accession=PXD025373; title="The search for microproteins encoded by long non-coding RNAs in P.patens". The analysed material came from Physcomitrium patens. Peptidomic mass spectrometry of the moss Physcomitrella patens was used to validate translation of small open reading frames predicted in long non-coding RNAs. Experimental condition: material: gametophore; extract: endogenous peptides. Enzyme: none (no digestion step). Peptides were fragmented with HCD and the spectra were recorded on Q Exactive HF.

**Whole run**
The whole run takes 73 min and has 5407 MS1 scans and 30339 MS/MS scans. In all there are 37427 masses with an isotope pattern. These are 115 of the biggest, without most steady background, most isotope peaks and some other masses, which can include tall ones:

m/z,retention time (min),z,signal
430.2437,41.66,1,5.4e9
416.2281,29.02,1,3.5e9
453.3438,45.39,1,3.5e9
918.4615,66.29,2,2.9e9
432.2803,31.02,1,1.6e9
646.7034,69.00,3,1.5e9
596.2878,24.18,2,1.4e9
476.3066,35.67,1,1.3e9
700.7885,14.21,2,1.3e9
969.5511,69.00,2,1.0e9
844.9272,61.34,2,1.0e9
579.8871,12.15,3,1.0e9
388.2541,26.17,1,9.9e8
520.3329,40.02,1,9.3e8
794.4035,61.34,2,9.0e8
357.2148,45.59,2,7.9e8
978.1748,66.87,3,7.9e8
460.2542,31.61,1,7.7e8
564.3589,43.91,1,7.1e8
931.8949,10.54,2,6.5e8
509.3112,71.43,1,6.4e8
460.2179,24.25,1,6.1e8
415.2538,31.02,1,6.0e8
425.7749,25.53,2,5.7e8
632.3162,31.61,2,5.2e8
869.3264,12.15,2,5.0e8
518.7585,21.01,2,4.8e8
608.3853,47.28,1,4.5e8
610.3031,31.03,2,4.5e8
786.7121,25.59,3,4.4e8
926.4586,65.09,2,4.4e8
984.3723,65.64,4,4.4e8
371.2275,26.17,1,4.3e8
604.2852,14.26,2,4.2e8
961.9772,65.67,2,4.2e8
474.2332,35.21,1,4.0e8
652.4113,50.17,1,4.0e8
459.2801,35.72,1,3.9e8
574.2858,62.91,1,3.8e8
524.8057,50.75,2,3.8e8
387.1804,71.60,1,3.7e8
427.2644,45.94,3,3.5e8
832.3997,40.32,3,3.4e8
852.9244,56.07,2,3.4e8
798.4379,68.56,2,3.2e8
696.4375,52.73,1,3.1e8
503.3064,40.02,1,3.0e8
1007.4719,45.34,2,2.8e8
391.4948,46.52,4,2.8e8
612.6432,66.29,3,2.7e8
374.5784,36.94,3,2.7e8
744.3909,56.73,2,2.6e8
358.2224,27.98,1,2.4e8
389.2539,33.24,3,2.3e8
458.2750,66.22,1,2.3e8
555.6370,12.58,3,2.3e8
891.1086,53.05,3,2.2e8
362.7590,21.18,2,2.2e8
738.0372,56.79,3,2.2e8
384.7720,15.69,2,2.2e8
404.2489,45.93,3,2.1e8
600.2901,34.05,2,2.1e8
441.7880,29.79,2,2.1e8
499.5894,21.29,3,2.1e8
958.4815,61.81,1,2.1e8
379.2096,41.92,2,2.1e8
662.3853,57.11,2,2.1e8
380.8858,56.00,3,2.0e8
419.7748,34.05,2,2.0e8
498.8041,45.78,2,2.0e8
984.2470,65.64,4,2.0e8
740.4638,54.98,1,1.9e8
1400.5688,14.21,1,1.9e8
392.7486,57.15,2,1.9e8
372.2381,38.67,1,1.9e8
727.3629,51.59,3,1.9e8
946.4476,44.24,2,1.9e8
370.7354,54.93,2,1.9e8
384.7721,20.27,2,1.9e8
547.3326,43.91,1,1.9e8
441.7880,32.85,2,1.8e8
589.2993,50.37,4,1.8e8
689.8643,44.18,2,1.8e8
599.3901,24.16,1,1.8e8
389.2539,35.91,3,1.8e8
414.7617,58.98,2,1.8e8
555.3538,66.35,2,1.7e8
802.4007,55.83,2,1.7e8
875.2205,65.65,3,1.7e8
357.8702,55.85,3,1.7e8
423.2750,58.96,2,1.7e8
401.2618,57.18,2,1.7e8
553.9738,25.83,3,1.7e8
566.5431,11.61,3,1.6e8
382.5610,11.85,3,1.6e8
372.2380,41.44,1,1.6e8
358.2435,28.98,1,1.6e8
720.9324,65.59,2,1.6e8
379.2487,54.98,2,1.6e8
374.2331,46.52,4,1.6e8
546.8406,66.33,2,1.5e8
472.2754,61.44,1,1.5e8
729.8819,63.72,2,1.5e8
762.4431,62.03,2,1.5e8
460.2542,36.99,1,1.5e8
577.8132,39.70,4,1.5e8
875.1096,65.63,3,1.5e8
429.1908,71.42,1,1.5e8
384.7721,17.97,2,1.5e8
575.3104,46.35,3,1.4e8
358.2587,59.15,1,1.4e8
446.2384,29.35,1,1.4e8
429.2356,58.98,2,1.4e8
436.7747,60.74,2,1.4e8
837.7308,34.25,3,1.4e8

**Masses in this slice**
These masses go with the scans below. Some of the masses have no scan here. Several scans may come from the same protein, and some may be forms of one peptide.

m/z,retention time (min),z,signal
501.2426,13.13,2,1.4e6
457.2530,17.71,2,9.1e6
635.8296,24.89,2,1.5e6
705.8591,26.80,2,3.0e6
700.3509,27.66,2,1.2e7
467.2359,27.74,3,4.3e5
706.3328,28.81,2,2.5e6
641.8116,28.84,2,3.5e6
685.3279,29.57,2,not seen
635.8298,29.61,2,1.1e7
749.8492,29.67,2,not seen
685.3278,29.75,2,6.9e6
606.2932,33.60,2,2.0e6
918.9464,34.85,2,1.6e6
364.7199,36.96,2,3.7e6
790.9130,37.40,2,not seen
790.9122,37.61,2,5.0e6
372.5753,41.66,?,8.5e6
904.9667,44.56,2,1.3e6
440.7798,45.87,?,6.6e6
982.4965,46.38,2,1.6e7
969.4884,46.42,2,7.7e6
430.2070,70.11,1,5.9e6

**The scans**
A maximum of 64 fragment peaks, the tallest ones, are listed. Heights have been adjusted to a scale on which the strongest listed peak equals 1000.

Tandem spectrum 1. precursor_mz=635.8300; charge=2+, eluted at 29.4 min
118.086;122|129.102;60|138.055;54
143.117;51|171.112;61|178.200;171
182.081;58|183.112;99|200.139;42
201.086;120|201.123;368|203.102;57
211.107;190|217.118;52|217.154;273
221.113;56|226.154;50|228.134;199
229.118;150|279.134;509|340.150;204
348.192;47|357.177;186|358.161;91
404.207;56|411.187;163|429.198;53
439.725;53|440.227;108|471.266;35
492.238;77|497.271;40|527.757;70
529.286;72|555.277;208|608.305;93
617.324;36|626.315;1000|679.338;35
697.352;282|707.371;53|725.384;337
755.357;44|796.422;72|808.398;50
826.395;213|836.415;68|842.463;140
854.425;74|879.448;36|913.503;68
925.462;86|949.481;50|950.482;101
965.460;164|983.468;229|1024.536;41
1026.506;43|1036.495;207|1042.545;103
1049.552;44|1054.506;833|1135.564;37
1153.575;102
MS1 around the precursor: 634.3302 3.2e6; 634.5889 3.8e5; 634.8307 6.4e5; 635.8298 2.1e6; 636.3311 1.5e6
Candidate: EVEAPKAEEAVV
Assignment confidence: firm
Explained peaks: y1+ 118.086, AV-CO internal 143.117, AV internal 171.112, KA internal 200.139, EA internal 201.086, a2+ 201.123, b2-H2O+ 211.107, y2+ 217.154, PK internal 226.154, b2+ 229.118, b3-H2O+ 340.150, b3+ 358.161, b4-H2O+ 411.187, b4+ 429.198, b9++ 492.238, b10++ 527.757, PKAEE internal 555.277, PKAEEA internal 626.315, b7-H2O+ 707.371, b7+ 725.384, b8-H2O+ 836.415, y8+ 842.463, b8+ 854.425, y9+ 913.503, b9-H2O+ 965.460, b9+ 983.468, y10-H2O+ 1024.536, a10+ 1026.506, b10-H2O+ 1036.495, y10+ 1042.545, b10+ 1054.506, b11-H2O+ 1135.564, b11+ 1153.575

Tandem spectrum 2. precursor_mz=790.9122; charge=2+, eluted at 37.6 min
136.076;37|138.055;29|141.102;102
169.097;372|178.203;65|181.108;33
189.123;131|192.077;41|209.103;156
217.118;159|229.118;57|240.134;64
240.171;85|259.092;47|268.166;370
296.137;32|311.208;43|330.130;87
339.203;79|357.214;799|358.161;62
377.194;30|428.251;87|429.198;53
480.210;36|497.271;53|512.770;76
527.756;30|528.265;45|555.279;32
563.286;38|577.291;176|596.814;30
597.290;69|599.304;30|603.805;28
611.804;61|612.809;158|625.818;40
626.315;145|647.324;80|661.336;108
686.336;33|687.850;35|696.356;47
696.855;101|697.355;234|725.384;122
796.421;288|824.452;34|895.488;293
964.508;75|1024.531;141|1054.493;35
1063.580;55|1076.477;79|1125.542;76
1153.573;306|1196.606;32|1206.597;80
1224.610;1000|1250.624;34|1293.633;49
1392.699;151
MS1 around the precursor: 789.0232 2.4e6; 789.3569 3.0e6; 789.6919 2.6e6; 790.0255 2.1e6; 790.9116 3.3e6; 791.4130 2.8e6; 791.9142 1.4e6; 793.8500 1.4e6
Candidate: APKAEEAVVEEAPAVA
Assignment confidence: firm
Explained peaks: a2+ 141.102, b2+ 169.097, y2+ 189.123, VE internal 229.118, APA internal 240.134, EE internal 259.092, PAV internal 268.166, AEE internal 330.130, y4-H2O+ 339.203, y4+ 357.214, VEE internal 358.161, y5+ 428.251, EEAV internal 429.198, b5+ 497.271, b10++ 512.770, PKAEE internal 555.279, b11++ 577.291, b12-H2O++ 603.805, b12++ 612.809, b6+ 626.315, b13++ 661.336, y7+ 686.336, b14-H2O++ 687.850, b14++ 696.855, b7+ 697.355, b8+ 796.421, b9+ 895.488, b10+ 1024.531, b11+ 1153.573, b12-H2O+ 1206.597, b12+ 1224.610, b14+ 1392.699

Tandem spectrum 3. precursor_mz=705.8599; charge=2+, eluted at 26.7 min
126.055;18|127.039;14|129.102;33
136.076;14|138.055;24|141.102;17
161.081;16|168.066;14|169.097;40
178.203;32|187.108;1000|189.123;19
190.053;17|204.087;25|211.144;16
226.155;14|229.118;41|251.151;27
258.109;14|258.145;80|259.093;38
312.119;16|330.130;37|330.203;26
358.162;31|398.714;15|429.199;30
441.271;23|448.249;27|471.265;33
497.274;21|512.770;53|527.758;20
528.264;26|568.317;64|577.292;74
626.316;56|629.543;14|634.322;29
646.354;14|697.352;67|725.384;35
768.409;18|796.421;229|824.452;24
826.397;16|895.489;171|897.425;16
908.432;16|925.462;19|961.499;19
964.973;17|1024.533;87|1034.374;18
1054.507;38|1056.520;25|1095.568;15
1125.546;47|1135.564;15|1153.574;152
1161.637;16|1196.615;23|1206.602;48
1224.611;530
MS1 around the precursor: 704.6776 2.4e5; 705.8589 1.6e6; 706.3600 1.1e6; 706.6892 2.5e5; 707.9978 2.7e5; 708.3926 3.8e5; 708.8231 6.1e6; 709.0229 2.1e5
Against scan 2, this peptide measures about 170.10 Da lighter. The peaks in common include scan 2's b7+, b8+, b9+, b10+, b10++, b11+, b11++ and b12+. Shifted by that mass: scan 2's y4+ to 187.108 (y2+ here), y5+ to 258.145 (y3+ here).
Candidate: APKAEEAVVEEAPA
Assignment confidence: firm
Explained peaks: a2+ 141.102, b2+ 169.097, y2+ 187.108, PK internal 226.155, VE internal 229.118, y3+ 258.145, EE internal 259.093, AEE-H2O internal 312.119, AEE internal 330.130, VEE internal 358.162, b8++ 398.714, EEAV internal 429.199, b9++ 448.249, b5+ 497.274, b10++ 512.770, b11++ 577.292, b6+ 626.316, b7+ 697.352, b8+ 796.421, b9+ 895.489, b10+ 1024.533, b11-H2O+ 1135.564, b11+ 1153.574, a12+ 1196.615, b12-H2O+ 1206.602, b12+ 1224.611

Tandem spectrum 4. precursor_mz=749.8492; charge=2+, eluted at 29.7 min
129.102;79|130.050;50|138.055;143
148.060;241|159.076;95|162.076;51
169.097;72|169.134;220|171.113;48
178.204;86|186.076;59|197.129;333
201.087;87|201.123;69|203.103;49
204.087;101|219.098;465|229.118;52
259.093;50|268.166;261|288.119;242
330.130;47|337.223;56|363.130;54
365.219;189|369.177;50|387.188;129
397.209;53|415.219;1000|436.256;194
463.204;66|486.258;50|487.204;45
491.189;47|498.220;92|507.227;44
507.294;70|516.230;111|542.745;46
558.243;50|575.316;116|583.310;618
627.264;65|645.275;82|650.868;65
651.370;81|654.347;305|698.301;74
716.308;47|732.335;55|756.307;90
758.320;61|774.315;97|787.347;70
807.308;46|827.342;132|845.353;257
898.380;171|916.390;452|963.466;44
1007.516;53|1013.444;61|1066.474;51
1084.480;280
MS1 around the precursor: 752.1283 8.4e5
Candidate: SAEVEEEAAPAPVAE
Assignment confidence: firm
Explained peaks: y1-H2O+ 130.050, y1+ 148.060, b2+ 159.076, AP internal 169.097, PV-CO internal 169.134, VA internal 171.113, PV internal 197.129, y2-H2O+ 201.087, EV-CO internal 201.123, y2+ 219.098, EV internal 229.118, EE internal 259.093, APV internal 268.166, b3+ 288.119, EEA internal 330.130, PAPV internal 365.219, b4-H2O+ 369.177, b4+ 387.188, y4-H2O+ 397.209, y4+ 415.219, PAPVA internal 436.256, y5+ 486.258, EVEE internal 487.204, b5-H2O+ 498.220, b5+ 516.230, y6+ 583.310, b6-H2O+ 627.264, b6+ 645.275, y7+ 654.347, b7-H2O+ 756.307, b7+ 774.315, b8-H2O+ 827.342, b8+ 845.353, b9-H2O+ 898.380, b9+ 916.390, b10+ 1013.444, b11-H2O+ 1066.474, b11+ 1084.480

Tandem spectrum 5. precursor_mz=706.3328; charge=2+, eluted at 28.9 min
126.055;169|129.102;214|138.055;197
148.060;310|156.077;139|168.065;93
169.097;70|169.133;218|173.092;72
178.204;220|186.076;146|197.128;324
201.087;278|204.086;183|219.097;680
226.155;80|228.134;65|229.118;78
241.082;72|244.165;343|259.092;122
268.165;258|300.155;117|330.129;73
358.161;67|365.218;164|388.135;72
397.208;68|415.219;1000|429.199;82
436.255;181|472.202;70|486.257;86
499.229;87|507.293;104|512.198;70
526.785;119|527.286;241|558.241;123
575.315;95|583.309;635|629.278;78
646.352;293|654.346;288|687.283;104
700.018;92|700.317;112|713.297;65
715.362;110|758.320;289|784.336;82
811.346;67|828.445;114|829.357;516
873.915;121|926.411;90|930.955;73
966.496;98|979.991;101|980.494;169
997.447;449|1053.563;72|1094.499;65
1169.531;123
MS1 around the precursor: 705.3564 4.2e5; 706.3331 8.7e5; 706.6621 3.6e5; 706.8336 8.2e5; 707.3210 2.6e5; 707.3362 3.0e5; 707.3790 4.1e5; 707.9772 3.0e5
Against scan 4, the neutral mass is about 87.03 Da lighter. The peaks in common include that scan's y1+, y2+, y4+, y5+, y6+ and y7+. Shifted by that mass: scan 4's b3+ to 201.087 (b2+ here), b4+ to 300.155 (b3+ here), b5+ to 429.199 (b4+ here), b6+ to 558.241 (b5+ here), b7+ to 687.283 (b6+ here).
Candidate: AEVEEEAAPAPVAE
Assignment confidence: firm
Explained peaks: y1+ 148.060, AP internal 169.097, PV-CO internal 169.133, a2+ 173.092, PV internal 197.128, b2+ 201.087, y2+ 219.097, EV internal 229.118, EE-H2O internal 241.082, EE internal 259.092, APV internal 268.165, b3+ 300.155, EEA internal 330.129, EVE internal 358.161, PAPV internal 365.218, EEE internal 388.135, y4-H2O+ 397.208, y4+ 415.219, b4+ 429.199, PAPVA internal 436.255, y5+ 486.257, b5+ 558.241, y6+ 583.309, y7+ 654.346, b6+ 687.283, b7+ 758.320, b8-H2O+ 811.346, b8+ 829.357, b9+ 926.411, b10+ 997.447, b11+ 1094.499

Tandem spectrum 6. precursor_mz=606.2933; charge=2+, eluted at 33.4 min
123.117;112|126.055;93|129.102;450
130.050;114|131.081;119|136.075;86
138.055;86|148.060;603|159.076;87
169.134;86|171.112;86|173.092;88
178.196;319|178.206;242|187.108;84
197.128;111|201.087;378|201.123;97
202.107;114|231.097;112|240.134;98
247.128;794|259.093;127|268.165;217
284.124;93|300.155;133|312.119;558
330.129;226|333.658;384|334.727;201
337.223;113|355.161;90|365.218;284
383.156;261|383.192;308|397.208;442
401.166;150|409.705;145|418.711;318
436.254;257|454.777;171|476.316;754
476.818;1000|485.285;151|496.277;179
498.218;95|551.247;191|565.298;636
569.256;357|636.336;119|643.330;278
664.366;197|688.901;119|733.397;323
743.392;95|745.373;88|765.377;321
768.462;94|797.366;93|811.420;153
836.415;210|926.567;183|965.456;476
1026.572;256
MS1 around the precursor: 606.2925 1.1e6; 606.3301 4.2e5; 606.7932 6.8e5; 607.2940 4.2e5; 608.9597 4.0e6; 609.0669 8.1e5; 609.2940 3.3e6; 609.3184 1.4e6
Candidate: EEAAPAPVAEVE
Assignment confidence: firm
Explained peaks: y1-H2O+ 130.050, y1+ 148.060, a2+ 231.097, AAP internal 240.134, y2+ 247.128, b2+ 259.093, APV internal 268.165, VAE internal 300.155, b3-H2O+ 312.119, b3+ 330.129, PAPV internal 365.218, b4-H2O+ 383.156, PVAE internal 397.208, b4+ 401.166, PAPVA internal 436.254, PVAEV internal 496.277, b5+ 498.218, b6-H2O+ 551.247, PAPVAE internal 565.298, b6+ 569.256, y6+ 643.330, b8+ 765.377, y8+ 811.420, b9+ 836.415, b10+ 965.456

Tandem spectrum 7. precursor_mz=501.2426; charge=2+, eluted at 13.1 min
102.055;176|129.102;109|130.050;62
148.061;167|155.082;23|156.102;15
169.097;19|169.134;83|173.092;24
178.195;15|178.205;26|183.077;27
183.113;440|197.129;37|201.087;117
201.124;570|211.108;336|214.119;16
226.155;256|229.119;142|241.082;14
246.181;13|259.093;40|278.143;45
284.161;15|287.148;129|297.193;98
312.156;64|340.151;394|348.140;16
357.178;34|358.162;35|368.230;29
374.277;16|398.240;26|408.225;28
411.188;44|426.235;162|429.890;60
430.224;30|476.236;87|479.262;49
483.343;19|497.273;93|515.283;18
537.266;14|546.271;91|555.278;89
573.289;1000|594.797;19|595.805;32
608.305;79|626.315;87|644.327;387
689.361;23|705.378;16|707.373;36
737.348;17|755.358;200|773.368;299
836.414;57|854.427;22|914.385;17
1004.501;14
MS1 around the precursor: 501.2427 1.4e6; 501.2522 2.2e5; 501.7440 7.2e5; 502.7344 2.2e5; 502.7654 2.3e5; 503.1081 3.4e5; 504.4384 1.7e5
Against scan 1, this peptide measures about 269.17 Da lighter. Recurring here: that scan's b2+, b3+ and b8+. Moved by the same mass: scan 1's y8+ to 573.289 (y5+ here), y9+ to 644.327 (y6+ here), y10+ to 773.368 (y7+ here).
Candidate: EVEAPKAEE
Assignment confidence: firm
Explained peaks: a1+ 102.055, y1-H2O+ 130.050, y1+ 148.061, AP internal 169.097, EA-CO internal 173.092, EA-H2O internal 183.077, EA internal 201.087, a2+ 201.124, b2-H2O+ 211.108, PK internal 226.155, b2+ 229.119, y2-H2O+ 259.093, y5-H2O++ 278.143, y5++ 287.148, APK internal 297.193, b3-H2O+ 340.151, y3+ 348.140, b3+ 358.162, APKA internal 368.230, b4-H2O+ 411.188, EAPK internal 426.235, y4+ 476.236, y5-H2O+ 555.278, y5+ 573.289, y6-H2O+ 626.315, y6+ 644.327, b7-H2O+ 707.373, y7-H2O+ 755.358, y7+ 773.368, b8-H2O+ 836.414, b8+ 854.427

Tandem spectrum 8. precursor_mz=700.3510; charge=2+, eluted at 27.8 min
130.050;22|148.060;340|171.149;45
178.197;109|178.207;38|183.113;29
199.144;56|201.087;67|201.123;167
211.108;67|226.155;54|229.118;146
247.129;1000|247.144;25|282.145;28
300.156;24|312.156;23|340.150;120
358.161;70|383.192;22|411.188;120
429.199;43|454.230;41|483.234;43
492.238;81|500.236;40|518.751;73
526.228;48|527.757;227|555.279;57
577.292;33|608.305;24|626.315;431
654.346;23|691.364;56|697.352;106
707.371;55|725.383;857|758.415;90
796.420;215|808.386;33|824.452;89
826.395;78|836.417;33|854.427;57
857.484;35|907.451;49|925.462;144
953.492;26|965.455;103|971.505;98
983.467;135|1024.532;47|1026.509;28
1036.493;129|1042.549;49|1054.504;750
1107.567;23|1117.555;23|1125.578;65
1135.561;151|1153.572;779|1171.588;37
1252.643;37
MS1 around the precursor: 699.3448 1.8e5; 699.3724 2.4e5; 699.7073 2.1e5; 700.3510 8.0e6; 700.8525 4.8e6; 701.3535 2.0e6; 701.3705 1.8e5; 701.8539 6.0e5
Relative to scan 1, the neutral mass is about 129.04 Da heavier. The peaks in common include scan 1's b4+, b7+, b8+, b9+, b9++, b10+, b10++ and b11+. Moved by the same mass: that scan's y1+ to 247.129 (y2+ here), y8+ to 971.505 (y9+ here), y9+ to 1042.549 (y10+ here), y10+ to 1171.588 (y11+ here).
Candidate: EVEAPKAEEAVVE
Assignment confidence: firm
Explained peaks: y1-H2O+ 130.050, y1+ 148.060, VV-CO internal 171.149, VV internal 199.144, EA internal 201.087, a2+ 201.123, b2-H2O+ 211.108, PK internal 226.155, b2+ 229.118, y2+ 247.129, VEA-H2O internal 282.145, VEA internal 300.156, b3-H2O+ 340.150, b3+ 358.161, b4-H2O+ 411.188, b4+ 429.199, b9-H2O++ 483.234, b9++ 492.238, b10-H2O++ 518.751, b10++ 527.757, PKAEE internal 555.279, b11++ 577.292, PKAEEA internal 626.315, b6+ 654.346, b7-H2O+ 707.371, b7+ 725.383, b8-H2O+ 836.417, b8+ 854.427, y9-H2O+ 953.492, b9-H2O+ 965.455, y9+ 971.505, b9+ 983.467, y10-H2O+ 1024.532, a10+ 1026.509, b10-H2O+ 1036.493, y10+ 1042.549, b10+ 1054.504, a11+ 1125.578, b11-H2O+ 1135.561, b11+ 1153.572, y11+ 1171.588, b12+ 1252.643

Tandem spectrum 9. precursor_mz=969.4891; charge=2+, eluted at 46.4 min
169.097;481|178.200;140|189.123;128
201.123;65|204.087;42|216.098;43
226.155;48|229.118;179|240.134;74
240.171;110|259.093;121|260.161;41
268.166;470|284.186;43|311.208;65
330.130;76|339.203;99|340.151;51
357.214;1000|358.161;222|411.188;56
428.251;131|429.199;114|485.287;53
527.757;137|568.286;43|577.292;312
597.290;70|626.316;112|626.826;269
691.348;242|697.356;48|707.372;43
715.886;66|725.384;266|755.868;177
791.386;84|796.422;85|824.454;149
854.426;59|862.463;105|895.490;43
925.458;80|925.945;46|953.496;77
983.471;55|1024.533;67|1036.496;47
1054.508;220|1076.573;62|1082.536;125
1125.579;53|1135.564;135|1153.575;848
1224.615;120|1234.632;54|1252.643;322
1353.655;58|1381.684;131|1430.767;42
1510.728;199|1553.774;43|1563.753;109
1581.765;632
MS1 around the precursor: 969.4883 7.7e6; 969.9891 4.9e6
Compared with scan 2, the neutral mass is about 357.15 Da heavier. Shared peaks include scan 2's y2+, y4+ and y5+. Shifted by that mass: that scan's b5+ to 854.426 (b8+ here), b6+ to 983.471 (b9+ here), b7+ to 1054.508 (b10+ here), b8+ to 1153.575 (b11+ here), b9+ to 1252.643 (b12+ here).
Candidate: EVEAPKAEEAVVEEAPAVA
Assignment confidence: firm
Explained peaks: AP internal 169.097, y2+ 189.123, a2+ 201.123, PK internal 226.155, b2+ 229.118, APA internal 240.134, EE internal 259.093, y3+ 260.161, PAV internal 268.166, AEE internal 330.130, y4-H2O+ 339.203, b3-H2O+ 340.151, y4+ 357.214, b3+ 358.161, b4-H2O+ 411.188, y5+ 428.251, b4+ 429.199, b10++ 527.757, b11-H2O++ 568.286, b11++ 577.292, PKAEEA internal 626.316, b12++ 626.826, b13++ 691.348, b7-H2O+ 707.372, b7+ 725.384, b14++ 755.868, b15++ 791.386, b8+ 854.426, b9+ 983.471, b10-H2O+ 1036.496, b10+ 1054.508, a11+ 1125.579, b11-H2O+ 1135.564, b11+ 1153.575, b12-H2O+ 1234.632, b12+ 1252.643, b13+ 1381.684, b14+ 1510.728, a15+ 1553.774, b15-H2O+ 1563.753, b15+ 1581.765

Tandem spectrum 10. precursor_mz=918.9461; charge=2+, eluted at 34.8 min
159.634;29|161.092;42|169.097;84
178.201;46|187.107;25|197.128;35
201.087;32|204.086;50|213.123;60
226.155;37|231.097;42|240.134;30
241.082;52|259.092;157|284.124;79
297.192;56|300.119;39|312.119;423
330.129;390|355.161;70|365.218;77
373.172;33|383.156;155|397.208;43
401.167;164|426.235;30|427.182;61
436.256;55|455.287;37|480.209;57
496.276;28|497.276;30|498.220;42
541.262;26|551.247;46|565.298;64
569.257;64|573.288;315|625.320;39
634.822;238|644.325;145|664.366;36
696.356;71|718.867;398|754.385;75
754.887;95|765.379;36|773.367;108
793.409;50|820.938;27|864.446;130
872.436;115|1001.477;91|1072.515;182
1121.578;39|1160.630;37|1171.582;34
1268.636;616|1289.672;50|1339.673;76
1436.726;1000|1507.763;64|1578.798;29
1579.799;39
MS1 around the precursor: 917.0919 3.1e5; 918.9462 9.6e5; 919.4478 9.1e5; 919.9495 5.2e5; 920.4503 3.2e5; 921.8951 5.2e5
Compared with scan 6, the neutral mass is about 625.31 Da heavier. The peaks in common include scan 6's b2+, b3+, b4+, b5+, b6+ and b8+. Moved by the same mass: that scan's y1+ to 773.367 (y7+ here), y2+ to 872.436 (y8+ here), y6+ to 1268.636 (y12+ here), y8+ to 1436.726 (y14+ here).
Candidate: EEAAPAPVAEVEAPKAEE
Assignment confidence: firm
Explained peaks: AP internal 169.097, PV internal 197.128, EA internal 201.087, PK internal 226.155, a2+ 231.097, AAP internal 240.134, b2-H2O+ 241.082, b2+ 259.092, APK internal 297.192, b3-H2O+ 312.119, b3+ 330.129, PAPV internal 365.218, a4+ 373.172, b4-H2O+ 383.156, PVAE internal 397.208, b4+ 401.167, EAPK internal 426.235, PAPVA internal 436.256, b5-H2O+ 480.209, PVAEV internal 496.276, b5+ 498.220, a6+ 541.262, b6-H2O+ 551.247, PAPVAE internal 565.298, b6+ 569.257, y5+ 573.288, PVAEVE internal 625.320, y12++ 634.822, y6+ 644.325, y14++ 718.867, y15++ 754.385, y15++ M+1 754.887, b8+ 765.379, y7+ 773.367, y8+ 872.436, y9+ 1001.477, y10+ 1072.515, y11+ 1171.582, y12+ 1268.636, y13+ 1339.673, y14+ 1436.726, y15+ 1507.763, y16+ 1578.798, y16+ M+1 1579.799

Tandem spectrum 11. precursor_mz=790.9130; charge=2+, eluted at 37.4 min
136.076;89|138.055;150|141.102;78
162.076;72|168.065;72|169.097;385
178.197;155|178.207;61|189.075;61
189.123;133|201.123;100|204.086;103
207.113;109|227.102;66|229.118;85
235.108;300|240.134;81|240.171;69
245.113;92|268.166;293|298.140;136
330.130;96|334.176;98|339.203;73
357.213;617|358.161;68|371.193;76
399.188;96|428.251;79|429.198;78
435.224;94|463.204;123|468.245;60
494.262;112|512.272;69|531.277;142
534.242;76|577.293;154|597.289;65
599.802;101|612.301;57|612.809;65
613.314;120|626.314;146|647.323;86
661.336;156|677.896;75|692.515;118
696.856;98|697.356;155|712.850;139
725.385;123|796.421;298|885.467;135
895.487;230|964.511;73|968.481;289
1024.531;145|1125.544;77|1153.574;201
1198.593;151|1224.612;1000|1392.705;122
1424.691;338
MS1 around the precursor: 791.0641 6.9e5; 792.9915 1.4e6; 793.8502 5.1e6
The same precursor as scan 2 and at about the same time. Recurring here: scan 2's b12+, b12++, b13++, b14+, b14++, y2+, y4+ and y5+.
Candidate: APKAEEAVVEEAPAVA
Assignment confidence: firm
Explained peaks: a2+ 141.102, b2+ 169.097, y2+ 189.123, VE-CO internal 201.123, VE internal 229.118, APA internal 240.134, PAV internal 268.166, EAP internal 298.140, AEE internal 330.130, y4-H2O+ 339.203, y4+ 357.213, VEE internal 358.161, y5+ 428.251, EEAV internal 429.198, b11++ 577.293, b12++ 612.809, b6+ 626.314, b13++ 661.336, b14++ 696.856, b7+ 697.356, b8+ 796.421, b9+ 895.487, b10+ 1024.531, b11+ 1153.574, b12+ 1224.612, b14+ 1392.705
Likely interfering peptide: YAVTPAETLPEPSEPEKPKASE, 3+, precursor 790.73. Ions: b2+ 235.108, b3+ 334.176, b4+ 435.224, y5+ 531.277, y8+ 885.467, y11+ 1198.593, y13+ 1424.691

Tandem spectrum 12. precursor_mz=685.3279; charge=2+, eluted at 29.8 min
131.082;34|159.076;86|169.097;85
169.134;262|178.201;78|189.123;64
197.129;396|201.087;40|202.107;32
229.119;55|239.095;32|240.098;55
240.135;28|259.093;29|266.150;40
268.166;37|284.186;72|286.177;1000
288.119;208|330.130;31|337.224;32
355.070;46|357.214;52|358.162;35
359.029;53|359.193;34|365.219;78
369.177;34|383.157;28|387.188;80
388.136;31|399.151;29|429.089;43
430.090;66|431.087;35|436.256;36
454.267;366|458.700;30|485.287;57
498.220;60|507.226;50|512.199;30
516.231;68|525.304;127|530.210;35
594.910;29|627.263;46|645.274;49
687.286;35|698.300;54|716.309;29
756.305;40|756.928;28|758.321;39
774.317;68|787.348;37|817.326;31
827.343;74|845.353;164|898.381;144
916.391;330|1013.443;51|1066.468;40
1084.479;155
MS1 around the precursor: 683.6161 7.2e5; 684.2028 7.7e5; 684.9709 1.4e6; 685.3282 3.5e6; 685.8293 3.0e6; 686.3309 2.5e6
Relative to scan 4, this peptide measures about 129.04 Da lighter. The peaks in common include that scan's b4+, b5+, b6+, b7+, b8+, b9+, b10+ and b11+. Shifted by that mass: scan 4's y4+ to 286.177 (y3+ here), y5+ to 357.214 (y4+ here), y6+ to 454.267 (y5+ here), y7+ to 525.304 (y6+ here).
Candidate: SAEVEEEAAPAPVA
Assignment confidence: firm
Explained peaks: a2+ 131.082, b2+ 159.076, AP internal 169.097, PV-CO internal 169.134, y2+ 189.123, PV internal 197.129, AE internal 201.087, EV internal 229.119, AAP internal 240.135, EE internal 259.093, PAP internal 266.150, y3-H2O+ 268.166, y3+ 286.177, b3+ 288.119, EEA internal 330.130, y4+ 357.214, EVE internal 358.162, a4+ 359.193, PAPV internal 365.219, b4-H2O+ 369.177, b4+ 387.188, EEE internal 388.136, y5+ 454.267, b5-H2O+ 498.220, b5+ 516.231, y6+ 525.304, b6-H2O+ 627.263, b6+ 645.274, b7-H2O+ 756.305, b7+ 774.317, b8-H2O+ 827.343, b8+ 845.353, b9-H2O+ 898.381, b9+ 916.391, b10+ 1013.443, b11-H2O+ 1066.468, b11+ 1084.479

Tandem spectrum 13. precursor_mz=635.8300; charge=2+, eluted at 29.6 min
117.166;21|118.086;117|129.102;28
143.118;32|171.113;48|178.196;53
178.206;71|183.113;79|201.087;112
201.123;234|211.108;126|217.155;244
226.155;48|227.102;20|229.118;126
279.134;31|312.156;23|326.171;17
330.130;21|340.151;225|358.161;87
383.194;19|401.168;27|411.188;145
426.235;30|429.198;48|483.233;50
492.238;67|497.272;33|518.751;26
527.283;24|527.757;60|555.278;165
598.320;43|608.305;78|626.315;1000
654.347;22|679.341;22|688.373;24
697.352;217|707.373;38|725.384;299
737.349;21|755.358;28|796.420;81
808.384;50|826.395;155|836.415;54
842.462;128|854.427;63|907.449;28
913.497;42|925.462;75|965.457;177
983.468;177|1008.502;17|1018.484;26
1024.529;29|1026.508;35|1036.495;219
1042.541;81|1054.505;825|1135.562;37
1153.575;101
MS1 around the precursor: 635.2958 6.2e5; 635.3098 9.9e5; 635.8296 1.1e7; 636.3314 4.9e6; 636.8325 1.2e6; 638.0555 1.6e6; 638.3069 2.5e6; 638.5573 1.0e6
Same precursor as scan 1 and at about the same time. Recurring here: that scan's b10+, b10++, b11+, y1+, y2+, y8+, y9+ and y10+.
Candidate: EVEAPKAEEAVV
Assignment confidence: firm
Explained peaks: y1+ 118.086, AV-CO internal 143.118, AV internal 171.113, EA internal 201.087, a2+ 201.123, b2-H2O+ 211.108, y2+ 217.155, PK internal 226.155, b2+ 229.118, AEE internal 330.130, b3-H2O+ 340.151, b3+ 358.161, AEEA internal 401.168, b4-H2O+ 411.188, EAPK internal 426.235, b4+ 429.198, b9-H2O++ 483.233, b9++ 492.238, b10-H2O++ 518.751, b10++ 527.757, PKAEE internal 555.278, PKAEEA internal 626.315, b6+ 654.347, b7-H2O+ 707.373, b7+ 725.384, b8-H2O+ 836.415, y8+ 842.462, b8+ 854.427, y9+ 913.497, b9-H2O+ 965.457, b9+ 983.468, y10-H2O+ 1024.529, a10+ 1026.508, b10-H2O+ 1036.495, y10+ 1042.541, b10+ 1054.505, b11-H2O+ 1135.562, b11+ 1153.575

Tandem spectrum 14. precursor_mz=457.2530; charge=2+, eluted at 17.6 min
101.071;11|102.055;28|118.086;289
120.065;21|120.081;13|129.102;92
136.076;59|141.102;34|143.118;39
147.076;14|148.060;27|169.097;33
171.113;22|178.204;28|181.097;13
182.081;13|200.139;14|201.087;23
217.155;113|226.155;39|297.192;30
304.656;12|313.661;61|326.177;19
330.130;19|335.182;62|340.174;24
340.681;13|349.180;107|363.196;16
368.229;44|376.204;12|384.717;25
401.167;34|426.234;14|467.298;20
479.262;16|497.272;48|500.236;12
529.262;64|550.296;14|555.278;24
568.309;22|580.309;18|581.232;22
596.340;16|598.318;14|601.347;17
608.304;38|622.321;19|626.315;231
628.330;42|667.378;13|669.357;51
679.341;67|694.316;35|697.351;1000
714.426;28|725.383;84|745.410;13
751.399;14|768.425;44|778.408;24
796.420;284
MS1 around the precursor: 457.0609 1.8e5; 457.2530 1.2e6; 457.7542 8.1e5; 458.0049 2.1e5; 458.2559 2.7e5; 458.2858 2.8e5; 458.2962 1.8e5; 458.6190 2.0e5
Against scan 1, the neutral mass is about 357.15 Da lighter. The peaks in common include scan 1's y1+ and y2+. Shifted by that mass, divided by the ion's charge: scan 1's b7+ to 368.229 (b4+ here), b8+ to 497.272 (b5+ here), b9+ to 626.315 (b6+ here), b9++ to 313.661 (b6++ here), b10+ to 697.351 (b7+ here).
Candidate: APKAEEAVV
Assignment confidence: good
Explained peaks: Imm-E 102.055, y1+ 118.086, a2+ 141.102, AV-CO internal 143.118, b2+ 169.097, AV internal 171.113, KA internal 200.139, AE internal 201.087, y2+ 217.155, PK internal 226.155, b3+ 297.192, b6-H2O++ 304.656, b6++ 313.661, AEE internal 330.130, b7-H2O++ 340.174, b7++ 349.180, b4+ 368.229, AEEA internal 401.167, PKAE internal 426.234, b5-H2O+ 479.262, b5+ 497.272, PKAEE internal 555.278, a6+ 598.318, b6-H2O+ 608.304, b6+ 626.315, a7+ 669.357, b7-H2O+ 679.341, b7+ 697.351, y7+ 745.410, a8+ 768.425, b8-H2O+ 778.408, b8+ 796.420

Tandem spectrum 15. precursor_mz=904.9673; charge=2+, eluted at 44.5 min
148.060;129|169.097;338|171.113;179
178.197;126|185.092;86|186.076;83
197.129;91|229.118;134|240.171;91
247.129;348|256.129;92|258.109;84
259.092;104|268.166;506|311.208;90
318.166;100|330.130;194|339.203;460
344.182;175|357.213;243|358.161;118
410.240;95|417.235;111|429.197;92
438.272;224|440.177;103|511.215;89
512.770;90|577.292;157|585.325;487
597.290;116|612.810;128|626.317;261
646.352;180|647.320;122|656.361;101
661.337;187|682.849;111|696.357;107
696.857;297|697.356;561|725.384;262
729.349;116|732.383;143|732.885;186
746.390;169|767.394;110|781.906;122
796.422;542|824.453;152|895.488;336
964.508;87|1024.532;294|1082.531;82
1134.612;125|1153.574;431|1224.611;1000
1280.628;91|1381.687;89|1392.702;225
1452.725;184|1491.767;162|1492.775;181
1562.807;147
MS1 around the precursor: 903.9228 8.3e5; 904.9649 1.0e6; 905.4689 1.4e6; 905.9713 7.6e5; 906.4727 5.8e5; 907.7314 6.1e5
Against scan 11, this peptide measures about 228.11 Da heavier. The peaks in common include scan 11's b10+, b11+, b11++, b12+, b12++, b13++, b14+ and b14++. Moved by the same mass: that scan's y2+ to 417.235 (y4+ here), y4+ to 585.325 (y6+ here), y5+ to 656.361 (y7+ here).
Candidate: APKAEEAVVEEAPAVAVE
Assignment confidence: firm
Explained peaks: y1+ 148.060, b2+ 169.097, AV internal 171.113, y2-H2O+ 229.118, y2+ 247.129, EE internal 259.092, PAV internal 268.166, y3+ 318.166, AEE internal 330.130, APAV internal 339.203, VEE internal 358.161, y4+ 417.235, EEAV internal 429.197, PAVAV internal 438.272, b10++ 512.770, b11++ 577.292, y6+ 585.325, b12++ 612.810, b6+ 626.317, y7+ 656.361, b13++ 661.337, b14++ 696.857, b7+ 697.356, b15++ 746.390, y8-H2O+ 767.394, b16++ 781.906, b8+ 796.422, b9+ 895.488, b10+ 1024.532, b11+ 1153.574, b12+ 1224.611, b14+ 1392.702, b15+ 1491.767, b15+ M+1 1492.775, b16+ 1562.807

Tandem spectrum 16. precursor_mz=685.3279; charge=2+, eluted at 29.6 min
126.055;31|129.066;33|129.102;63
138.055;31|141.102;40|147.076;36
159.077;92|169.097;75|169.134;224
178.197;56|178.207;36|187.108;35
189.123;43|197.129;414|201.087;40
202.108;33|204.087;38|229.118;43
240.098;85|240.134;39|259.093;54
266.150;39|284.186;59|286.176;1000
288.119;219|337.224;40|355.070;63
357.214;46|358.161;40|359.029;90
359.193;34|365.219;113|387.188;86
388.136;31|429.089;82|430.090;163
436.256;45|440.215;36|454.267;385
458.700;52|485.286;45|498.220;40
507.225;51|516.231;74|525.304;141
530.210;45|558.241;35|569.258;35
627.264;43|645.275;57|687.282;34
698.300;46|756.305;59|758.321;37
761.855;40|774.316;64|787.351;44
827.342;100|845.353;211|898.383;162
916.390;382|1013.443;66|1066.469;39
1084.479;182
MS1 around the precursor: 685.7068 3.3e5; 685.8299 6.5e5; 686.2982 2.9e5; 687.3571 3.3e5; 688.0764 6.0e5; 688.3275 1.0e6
The same precursor as scan 12 and at about the same time. The peaks in common include scan 12's b9+, b10+, b11+, y2+, y3+, y4+, y5+ and y6+.
Candidate: SAEVEEEAAPAPVA
Assignment confidence: firm
Explained peaks: AP-CO internal 141.102, b2+ 159.077, AP internal 169.097, PV-CO internal 169.134, y2+ 189.123, PV internal 197.129, AE internal 201.087, EV internal 229.118, AAP internal 240.134, EE internal 259.093, PAP internal 266.150, y3+ 286.176, b3+ 288.119, y4+ 357.214, EVE internal 358.161, a4+ 359.193, PAPV internal 365.219, b4+ 387.188, EEE internal 388.136, y5+ 454.267, b5-H2O+ 498.220, b5+ 516.231, y6+ 525.304, b6-H2O+ 627.264, b6+ 645.275, b7-H2O+ 756.305, b7+ 774.316, b8-H2O+ 827.342, b8+ 845.353, b9-H2O+ 898.383, b9+ 916.390, b10+ 1013.443, b11-H2O+ 1066.469, b11+ 1084.479

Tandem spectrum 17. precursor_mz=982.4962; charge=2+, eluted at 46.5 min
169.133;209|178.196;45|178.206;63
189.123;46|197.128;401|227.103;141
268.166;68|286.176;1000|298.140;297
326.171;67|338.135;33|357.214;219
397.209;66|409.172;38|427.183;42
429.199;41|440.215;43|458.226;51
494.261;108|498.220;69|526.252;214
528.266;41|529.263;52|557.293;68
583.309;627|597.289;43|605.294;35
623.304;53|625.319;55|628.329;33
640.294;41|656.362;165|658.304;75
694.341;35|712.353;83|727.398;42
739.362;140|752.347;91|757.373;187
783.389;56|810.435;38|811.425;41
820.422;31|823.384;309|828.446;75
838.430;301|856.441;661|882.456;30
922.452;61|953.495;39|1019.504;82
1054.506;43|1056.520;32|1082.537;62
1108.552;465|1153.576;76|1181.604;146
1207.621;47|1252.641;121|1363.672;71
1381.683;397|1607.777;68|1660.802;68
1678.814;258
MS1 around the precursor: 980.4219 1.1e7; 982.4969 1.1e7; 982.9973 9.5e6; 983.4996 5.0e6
Candidate: EAKEAEVVPEVAEPEAPVA
Assignment confidence: firm
Explained peaks: VP-CO internal 169.133, y2+ 189.123, VP internal 197.128, PE internal 227.103, y3-H2O+ 268.166, y3+ 286.176, AEP internal 298.140, VPE internal 326.171, y4+ 357.214, PEVA internal 397.209, AEPE internal 427.183, EAEV internal 429.199, b4-H2O+ 440.215, b4+ 458.226, PEAPV internal 494.261, PEVAE internal 526.252, b5+ 529.263, y6+ 583.309, PEVAEP internal 623.304, b6-H2O+ 640.294, b6+ 658.304, y7-H2O+ 694.341, y7+ 712.353, b7-H2O+ 739.362, b7+ 757.373, y8+ 783.389, a8+ 828.446, b8-H2O+ 838.430, b8+ 856.441, y9+ 882.456, b9+ 953.495, b10+ 1082.537, y11+ 1108.552, b11+ 1181.604, y12+ 1207.621, b12+ 1252.641, b13-H2O+ 1363.672, b13+ 1381.683, b15+ 1607.777, b16-H2O+ 1660.802, b16+ 1678.814

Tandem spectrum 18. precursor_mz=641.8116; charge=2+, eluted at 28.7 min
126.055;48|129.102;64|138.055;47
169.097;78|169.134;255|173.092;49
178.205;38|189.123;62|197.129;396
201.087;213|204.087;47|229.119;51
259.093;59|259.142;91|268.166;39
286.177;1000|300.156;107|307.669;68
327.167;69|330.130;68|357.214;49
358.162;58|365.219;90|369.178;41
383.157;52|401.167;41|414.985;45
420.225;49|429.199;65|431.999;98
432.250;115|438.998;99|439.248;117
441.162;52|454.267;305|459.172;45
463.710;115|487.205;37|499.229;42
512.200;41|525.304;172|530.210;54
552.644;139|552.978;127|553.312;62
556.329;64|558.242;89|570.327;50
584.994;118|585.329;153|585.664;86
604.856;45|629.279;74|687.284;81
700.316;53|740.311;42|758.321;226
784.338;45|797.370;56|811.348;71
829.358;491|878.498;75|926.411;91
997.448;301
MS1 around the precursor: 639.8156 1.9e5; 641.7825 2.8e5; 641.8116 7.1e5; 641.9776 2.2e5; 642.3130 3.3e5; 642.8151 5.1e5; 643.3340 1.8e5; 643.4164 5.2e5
Relative to scan 12, the neutral mass is about 87.03 Da lighter. Recurring here: that scan's y2+, y3+, y4+, y5+ and y6+. Shifted by that mass: scan 12's b3+ to 201.087 (b2+ here), b4+ to 300.156 (b3+ here), b5+ to 429.199 (b4+ here), b6+ to 558.242 (b5+ here), b7+ to 687.284 (b6+ here).
Candidate: AEVEEEAAPAPVA
Assignment confidence: firm
Explained peaks: AP internal 169.097, PV-CO internal 169.134, a2+ 173.092, y2+ 189.123, PV internal 197.129, b2+ 201.087, EV internal 229.119, EE internal 259.093, y3-H2O+ 268.166, y3+ 286.177, b3+ 300.156, EEA internal 330.130, y4+ 357.214, EVE internal 358.162, PAPV internal 365.219, EAAP internal 369.178, EEAA internal 401.167, b4+ 429.199, y5+ 454.267, EEEA internal 459.172, EVEE internal 487.205, y6+ 525.304, b5+ 558.242, b6+ 687.284, b7-H2O+ 740.311, b7+ 758.321, b8-H2O+ 811.348, b8+ 829.358, b9+ 926.411, b10+ 997.448

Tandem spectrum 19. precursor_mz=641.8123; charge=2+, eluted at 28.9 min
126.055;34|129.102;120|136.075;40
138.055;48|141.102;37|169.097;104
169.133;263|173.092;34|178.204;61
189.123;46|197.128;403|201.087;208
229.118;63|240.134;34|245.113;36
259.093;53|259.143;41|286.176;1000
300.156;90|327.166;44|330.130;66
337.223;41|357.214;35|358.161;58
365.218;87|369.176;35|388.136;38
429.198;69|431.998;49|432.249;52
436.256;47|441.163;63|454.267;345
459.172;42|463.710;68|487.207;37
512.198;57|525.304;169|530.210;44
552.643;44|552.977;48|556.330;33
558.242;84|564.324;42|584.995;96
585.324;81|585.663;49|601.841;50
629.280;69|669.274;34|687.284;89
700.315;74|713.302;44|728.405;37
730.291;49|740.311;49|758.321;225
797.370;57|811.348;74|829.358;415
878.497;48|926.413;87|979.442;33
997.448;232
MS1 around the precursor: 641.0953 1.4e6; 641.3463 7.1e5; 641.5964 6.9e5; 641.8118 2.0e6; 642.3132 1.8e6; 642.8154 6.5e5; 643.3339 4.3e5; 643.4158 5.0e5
Same precursor as scan 18 and at about the same time. Recurring here: that scan's b8+, b9+, b10+, y2+, y3+, y4+, y5+ and y6+.
Candidate: AEVEEEAAPAPVA
Assignment confidence: firm
Explained peaks: AP-CO internal 141.102, AP internal 169.097, PV-CO internal 169.133, a2+ 173.092, y2+ 189.123, PV internal 197.128, b2+ 201.087, EV internal 229.118, AAP internal 240.134, EE internal 259.093, y3+ 286.176, b3+ 300.156, EEA internal 330.130, y4+ 357.214, EVE internal 358.161, PAPV internal 365.218, EAAP internal 369.176, EEE internal 388.136, b4+ 429.198, y5+ 454.267, EEEA internal 459.172, EVEE internal 487.207, y6+ 525.304, b5+ 558.242, b6-H2O+ 669.274, b6+ 687.284, b7-H2O+ 740.311, b7+ 758.321, b8-H2O+ 811.348, b8+ 829.358, b9+ 926.413, b10-H2O+ 979.442, b10+ 997.448

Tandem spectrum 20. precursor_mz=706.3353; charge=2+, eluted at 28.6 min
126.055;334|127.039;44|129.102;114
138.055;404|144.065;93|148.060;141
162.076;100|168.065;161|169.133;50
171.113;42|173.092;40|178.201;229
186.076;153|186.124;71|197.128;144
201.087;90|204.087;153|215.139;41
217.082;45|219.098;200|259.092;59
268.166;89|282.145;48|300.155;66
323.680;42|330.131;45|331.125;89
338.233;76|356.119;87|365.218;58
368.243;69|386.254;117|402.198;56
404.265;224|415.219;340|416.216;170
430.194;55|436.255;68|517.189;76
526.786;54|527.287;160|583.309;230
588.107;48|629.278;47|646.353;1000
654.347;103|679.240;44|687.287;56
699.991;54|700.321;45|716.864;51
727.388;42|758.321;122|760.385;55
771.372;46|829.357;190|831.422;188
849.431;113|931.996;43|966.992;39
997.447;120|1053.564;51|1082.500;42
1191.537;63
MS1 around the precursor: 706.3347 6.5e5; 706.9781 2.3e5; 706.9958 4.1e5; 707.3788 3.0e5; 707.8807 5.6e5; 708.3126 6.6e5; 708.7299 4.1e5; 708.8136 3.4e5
The same precursor as scan 5 and at about the same time. Shared peaks include scan 5's b7+, b8+, b10+, y1+, y2+, y4+, y6+ and y7+.
Candidate: AEVEEEAAPAPVAE
Assignment confidence: firm
Explained peaks: y1+ 148.060, a2+ 173.092, b2+ 201.087, y2+ 219.098, APV internal 268.166, b3-H2O+ 282.145, b3+ 300.155, EEA internal 330.131, PAPV internal 365.218, y4+ 415.219, PAPVA internal 436.255, y6+ 583.309, y7+ 654.347, b6+ 687.287, b7+ 758.321, b8+ 829.357, b10+ 997.447

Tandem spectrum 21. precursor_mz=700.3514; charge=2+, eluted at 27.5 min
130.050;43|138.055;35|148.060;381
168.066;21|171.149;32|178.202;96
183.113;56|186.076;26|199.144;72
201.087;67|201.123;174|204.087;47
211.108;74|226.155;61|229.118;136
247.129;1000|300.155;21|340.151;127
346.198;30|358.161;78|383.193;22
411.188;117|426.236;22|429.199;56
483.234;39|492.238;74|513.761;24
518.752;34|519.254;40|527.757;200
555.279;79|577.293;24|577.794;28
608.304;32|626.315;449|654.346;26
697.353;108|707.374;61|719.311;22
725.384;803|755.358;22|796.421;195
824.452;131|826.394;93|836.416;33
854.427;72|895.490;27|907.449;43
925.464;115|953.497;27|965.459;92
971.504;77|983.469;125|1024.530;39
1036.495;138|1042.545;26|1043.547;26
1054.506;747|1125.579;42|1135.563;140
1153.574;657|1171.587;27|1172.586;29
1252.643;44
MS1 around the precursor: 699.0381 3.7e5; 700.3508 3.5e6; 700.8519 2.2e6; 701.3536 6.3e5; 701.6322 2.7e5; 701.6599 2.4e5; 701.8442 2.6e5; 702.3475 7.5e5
The same precursor as scan 8 and at about the same time. The peaks in common include scan 8's b11+, b11++, b12+, y1+, y2+, y9+, y10+ and y11+.
Candidate: EVEAPKAEEAVVE
Assignment confidence: firm
Explained peaks: y1-H2O+ 130.050, y1+ 148.060, VV-CO internal 171.149, VV internal 199.144, EA internal 201.087, a2+ 201.123, b2-H2O+ 211.108, PK internal 226.155, b2+ 229.118, y2+ 247.129, VEA internal 300.155, b3-H2O+ 340.151, y3+ 346.198, b3+ 358.161, b4-H2O+ 411.188, EAPK internal 426.236, b4+ 429.199, b9-H2O++ 483.234, b9++ 492.238, b10-H2O++ 518.752, b10-H2O++ M+1 519.254, b10++ 527.757, PKAEE internal 555.279, b11++ 577.293, b11++ M+1 577.794, PKAEEA internal 626.315, b6+ 654.346, b7-H2O+ 707.374, b7+ 725.384, b8-H2O+ 836.416, b8+ 854.427, y9-H2O+ 953.497, b9-H2O+ 965.459, y9+ 971.504, b9+ 983.469, y10-H2O+ 1024.530, b10-H2O+ 1036.495, y10+ 1042.545, y10+ M+1 1043.547, b10+ 1054.506, a11+ 1125.579, b11-H2O+ 1135.563, b11+ 1153.574, y11+ 1171.587, y11+ M+1 1172.586, b12+ 1252.643

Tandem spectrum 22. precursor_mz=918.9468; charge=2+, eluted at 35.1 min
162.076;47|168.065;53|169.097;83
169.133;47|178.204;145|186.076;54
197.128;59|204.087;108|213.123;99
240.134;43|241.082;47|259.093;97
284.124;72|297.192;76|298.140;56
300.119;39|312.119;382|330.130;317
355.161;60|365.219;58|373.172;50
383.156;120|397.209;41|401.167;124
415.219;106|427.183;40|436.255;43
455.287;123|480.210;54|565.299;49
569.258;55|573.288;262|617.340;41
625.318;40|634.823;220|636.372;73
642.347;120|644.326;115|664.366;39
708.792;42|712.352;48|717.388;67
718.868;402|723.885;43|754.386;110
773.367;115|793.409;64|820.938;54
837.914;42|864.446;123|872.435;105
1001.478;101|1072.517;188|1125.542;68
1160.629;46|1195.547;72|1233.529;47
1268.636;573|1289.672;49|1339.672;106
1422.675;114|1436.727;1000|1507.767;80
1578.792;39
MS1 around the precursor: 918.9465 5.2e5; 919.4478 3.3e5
The same precursor as scan 10 and at about the same time. Shared peaks include scan 10's y12+, y12++, y13+, y14+, y14++, y15+, y15++ and y16+.
Candidate: EEAAPAPVAEVEAPKAEE
Assignment confidence: firm
Explained peaks: AP internal 169.097, PV-CO internal 169.133, PV internal 197.128, AAP internal 240.134, b2-H2O+ 241.082, b2+ 259.093, APK internal 297.192, EAP internal 298.140, b3-H2O+ 312.119, b3+ 330.130, PAPV internal 365.219, a4+ 373.172, b4-H2O+ 383.156, PVAE internal 397.209, b4+ 401.167, PAPVA internal 436.255, b5-H2O+ 480.210, PAPVAE internal 565.299, b6+ 569.258, y5+ 573.288, PVAEVE internal 625.318, y12++ 634.823, y6+ 644.326, y14++ 718.868, y15++ 754.386, y7+ 773.367, y8+ 872.435, y9+ 1001.478, y10+ 1072.517, y12+ 1268.636, y13+ 1339.672, y14+ 1436.727, y15+ 1507.767, y16+ 1578.792

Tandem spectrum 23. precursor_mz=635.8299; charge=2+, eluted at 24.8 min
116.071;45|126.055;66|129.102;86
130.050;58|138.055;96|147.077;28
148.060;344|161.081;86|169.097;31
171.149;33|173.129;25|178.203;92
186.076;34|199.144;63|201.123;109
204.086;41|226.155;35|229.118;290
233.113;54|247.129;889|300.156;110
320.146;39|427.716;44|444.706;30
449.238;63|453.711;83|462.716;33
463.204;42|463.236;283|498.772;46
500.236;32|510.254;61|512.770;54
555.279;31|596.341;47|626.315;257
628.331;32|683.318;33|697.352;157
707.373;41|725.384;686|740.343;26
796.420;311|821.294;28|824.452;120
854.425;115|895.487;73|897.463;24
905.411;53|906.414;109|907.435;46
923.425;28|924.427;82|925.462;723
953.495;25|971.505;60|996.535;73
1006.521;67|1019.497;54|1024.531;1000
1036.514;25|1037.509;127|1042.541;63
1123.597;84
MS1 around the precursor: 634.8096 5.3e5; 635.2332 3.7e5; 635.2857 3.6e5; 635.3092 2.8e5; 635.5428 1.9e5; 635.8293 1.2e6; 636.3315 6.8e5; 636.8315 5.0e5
Against scan 8, the neutral mass is about 129.04 Da lighter. Shared peaks include that scan's y1+, y2+, y9+ and y10+. Shifted by that mass: that scan's b3+ to 229.118 (b2+ here), b4+ to 300.156 (b3+ here), b7+ to 596.341 (b6+ here), b8+ to 725.384 (b7+ here), b9+ to 854.425 (b8+ here).
Candidate: VEAPKAEEAVVE
Assignment confidence: firm
Explained peaks: y1-H2O+ 130.050, y1+ 148.060, AP internal 169.097, VV-CO internal 171.149, VV internal 199.144, a2+ 201.123, PK internal 226.155, b2+ 229.118, y2+ 247.129, b3+ 300.156, b8++ 427.716, b9++ 463.236, b10++ 512.770, PKAEE internal 555.279, b6+ 596.341, PKAEEA internal 626.315, b7-H2O+ 707.373, b7+ 725.384, b8+ 854.425, a9+ 897.463, b9+ 925.462, y9-H2O+ 953.495, y9+ 971.505, a10+ 996.535, b10-H2O+ 1006.521, b10+ 1024.531, y10+ 1042.541, b11+ 1123.597

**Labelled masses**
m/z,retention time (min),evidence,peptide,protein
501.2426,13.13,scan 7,EVEAPKAEE,Uncharacterized protein (A0A2K1IQN4)
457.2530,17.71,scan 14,APKAEEAVV,Uncharacterized protein (A0A2K1IQN4)
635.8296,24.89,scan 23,VEAPKAEEAVVE,Uncharacterized protein (A0A2K1IQN4)
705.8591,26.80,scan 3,APKAEEAVVEEAPA,Uncharacterized protein (A0A2K1IQN4)
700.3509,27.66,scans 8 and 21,EVEAPKAEEAVVE,Uncharacterized protein (A0A2K1IQN4)
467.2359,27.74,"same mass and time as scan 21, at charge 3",EVEAPKAEEAVVE,Uncharacterized protein (A0A2K1IQN4)
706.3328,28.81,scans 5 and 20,AEVEEEAAPAPVAE,Uncharacterized protein (A0A2K1IQN4)
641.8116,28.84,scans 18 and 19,AEVEEEAAPAPVA,Uncharacterized protein (A0A2K1IQN4)
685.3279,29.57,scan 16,SAEVEEEAAPAPVA,Uncharacterized protein (A0A2K1IQN4)
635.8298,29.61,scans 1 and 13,EVEAPKAEEAVV,Uncharacterized protein (A0A2K1IQN4)
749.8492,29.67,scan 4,SAEVEEEAAPAPVAE,Uncharacterized protein (A0A2K1IQN4)
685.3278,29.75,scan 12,SAEVEEEAAPAPVA,Uncharacterized protein (A0A2K1IQN4)
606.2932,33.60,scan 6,EEAAPAPVAEVE,Uncharacterized protein (A0A2K1IQN4)
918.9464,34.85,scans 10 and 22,EEAAPAPVAEVEAPKAEE,Uncharacterized protein (A0A2K1IQN4)
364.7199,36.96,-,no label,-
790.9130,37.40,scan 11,APKAEEAVVEEAPAVA,Uncharacterized protein (A0A2K1IQN4)
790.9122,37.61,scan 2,APKAEEAVVEEAPAVA,Uncharacterized protein (A0A2K1IQN4)
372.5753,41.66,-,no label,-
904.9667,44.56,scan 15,APKAEEAVVEEAPAVAVE,Uncharacterized protein (A0A2K1IQN4)
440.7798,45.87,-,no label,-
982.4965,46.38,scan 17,EAKEAEVVPEVAEPEAPVA,Uncharacterized protein (A0A2K1IQN4)
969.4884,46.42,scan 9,EVEAPKAEEAVVEEAPAVA,Uncharacterized protein (A0A2K1IQN4)
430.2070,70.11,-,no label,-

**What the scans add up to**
- Scans 1, 2, 3, 4, 5, 6, 7, 8, 9, 10, 11, 12, 13, 14, 15, 16, 17, 18, 19, 20, 21, 22 and 23: 16 peptides of Uncharacterized protein (PHYPA_025712, A0A2K1IQN4). These scans cover residues 817-851 and 861-879 of its 3556 residues.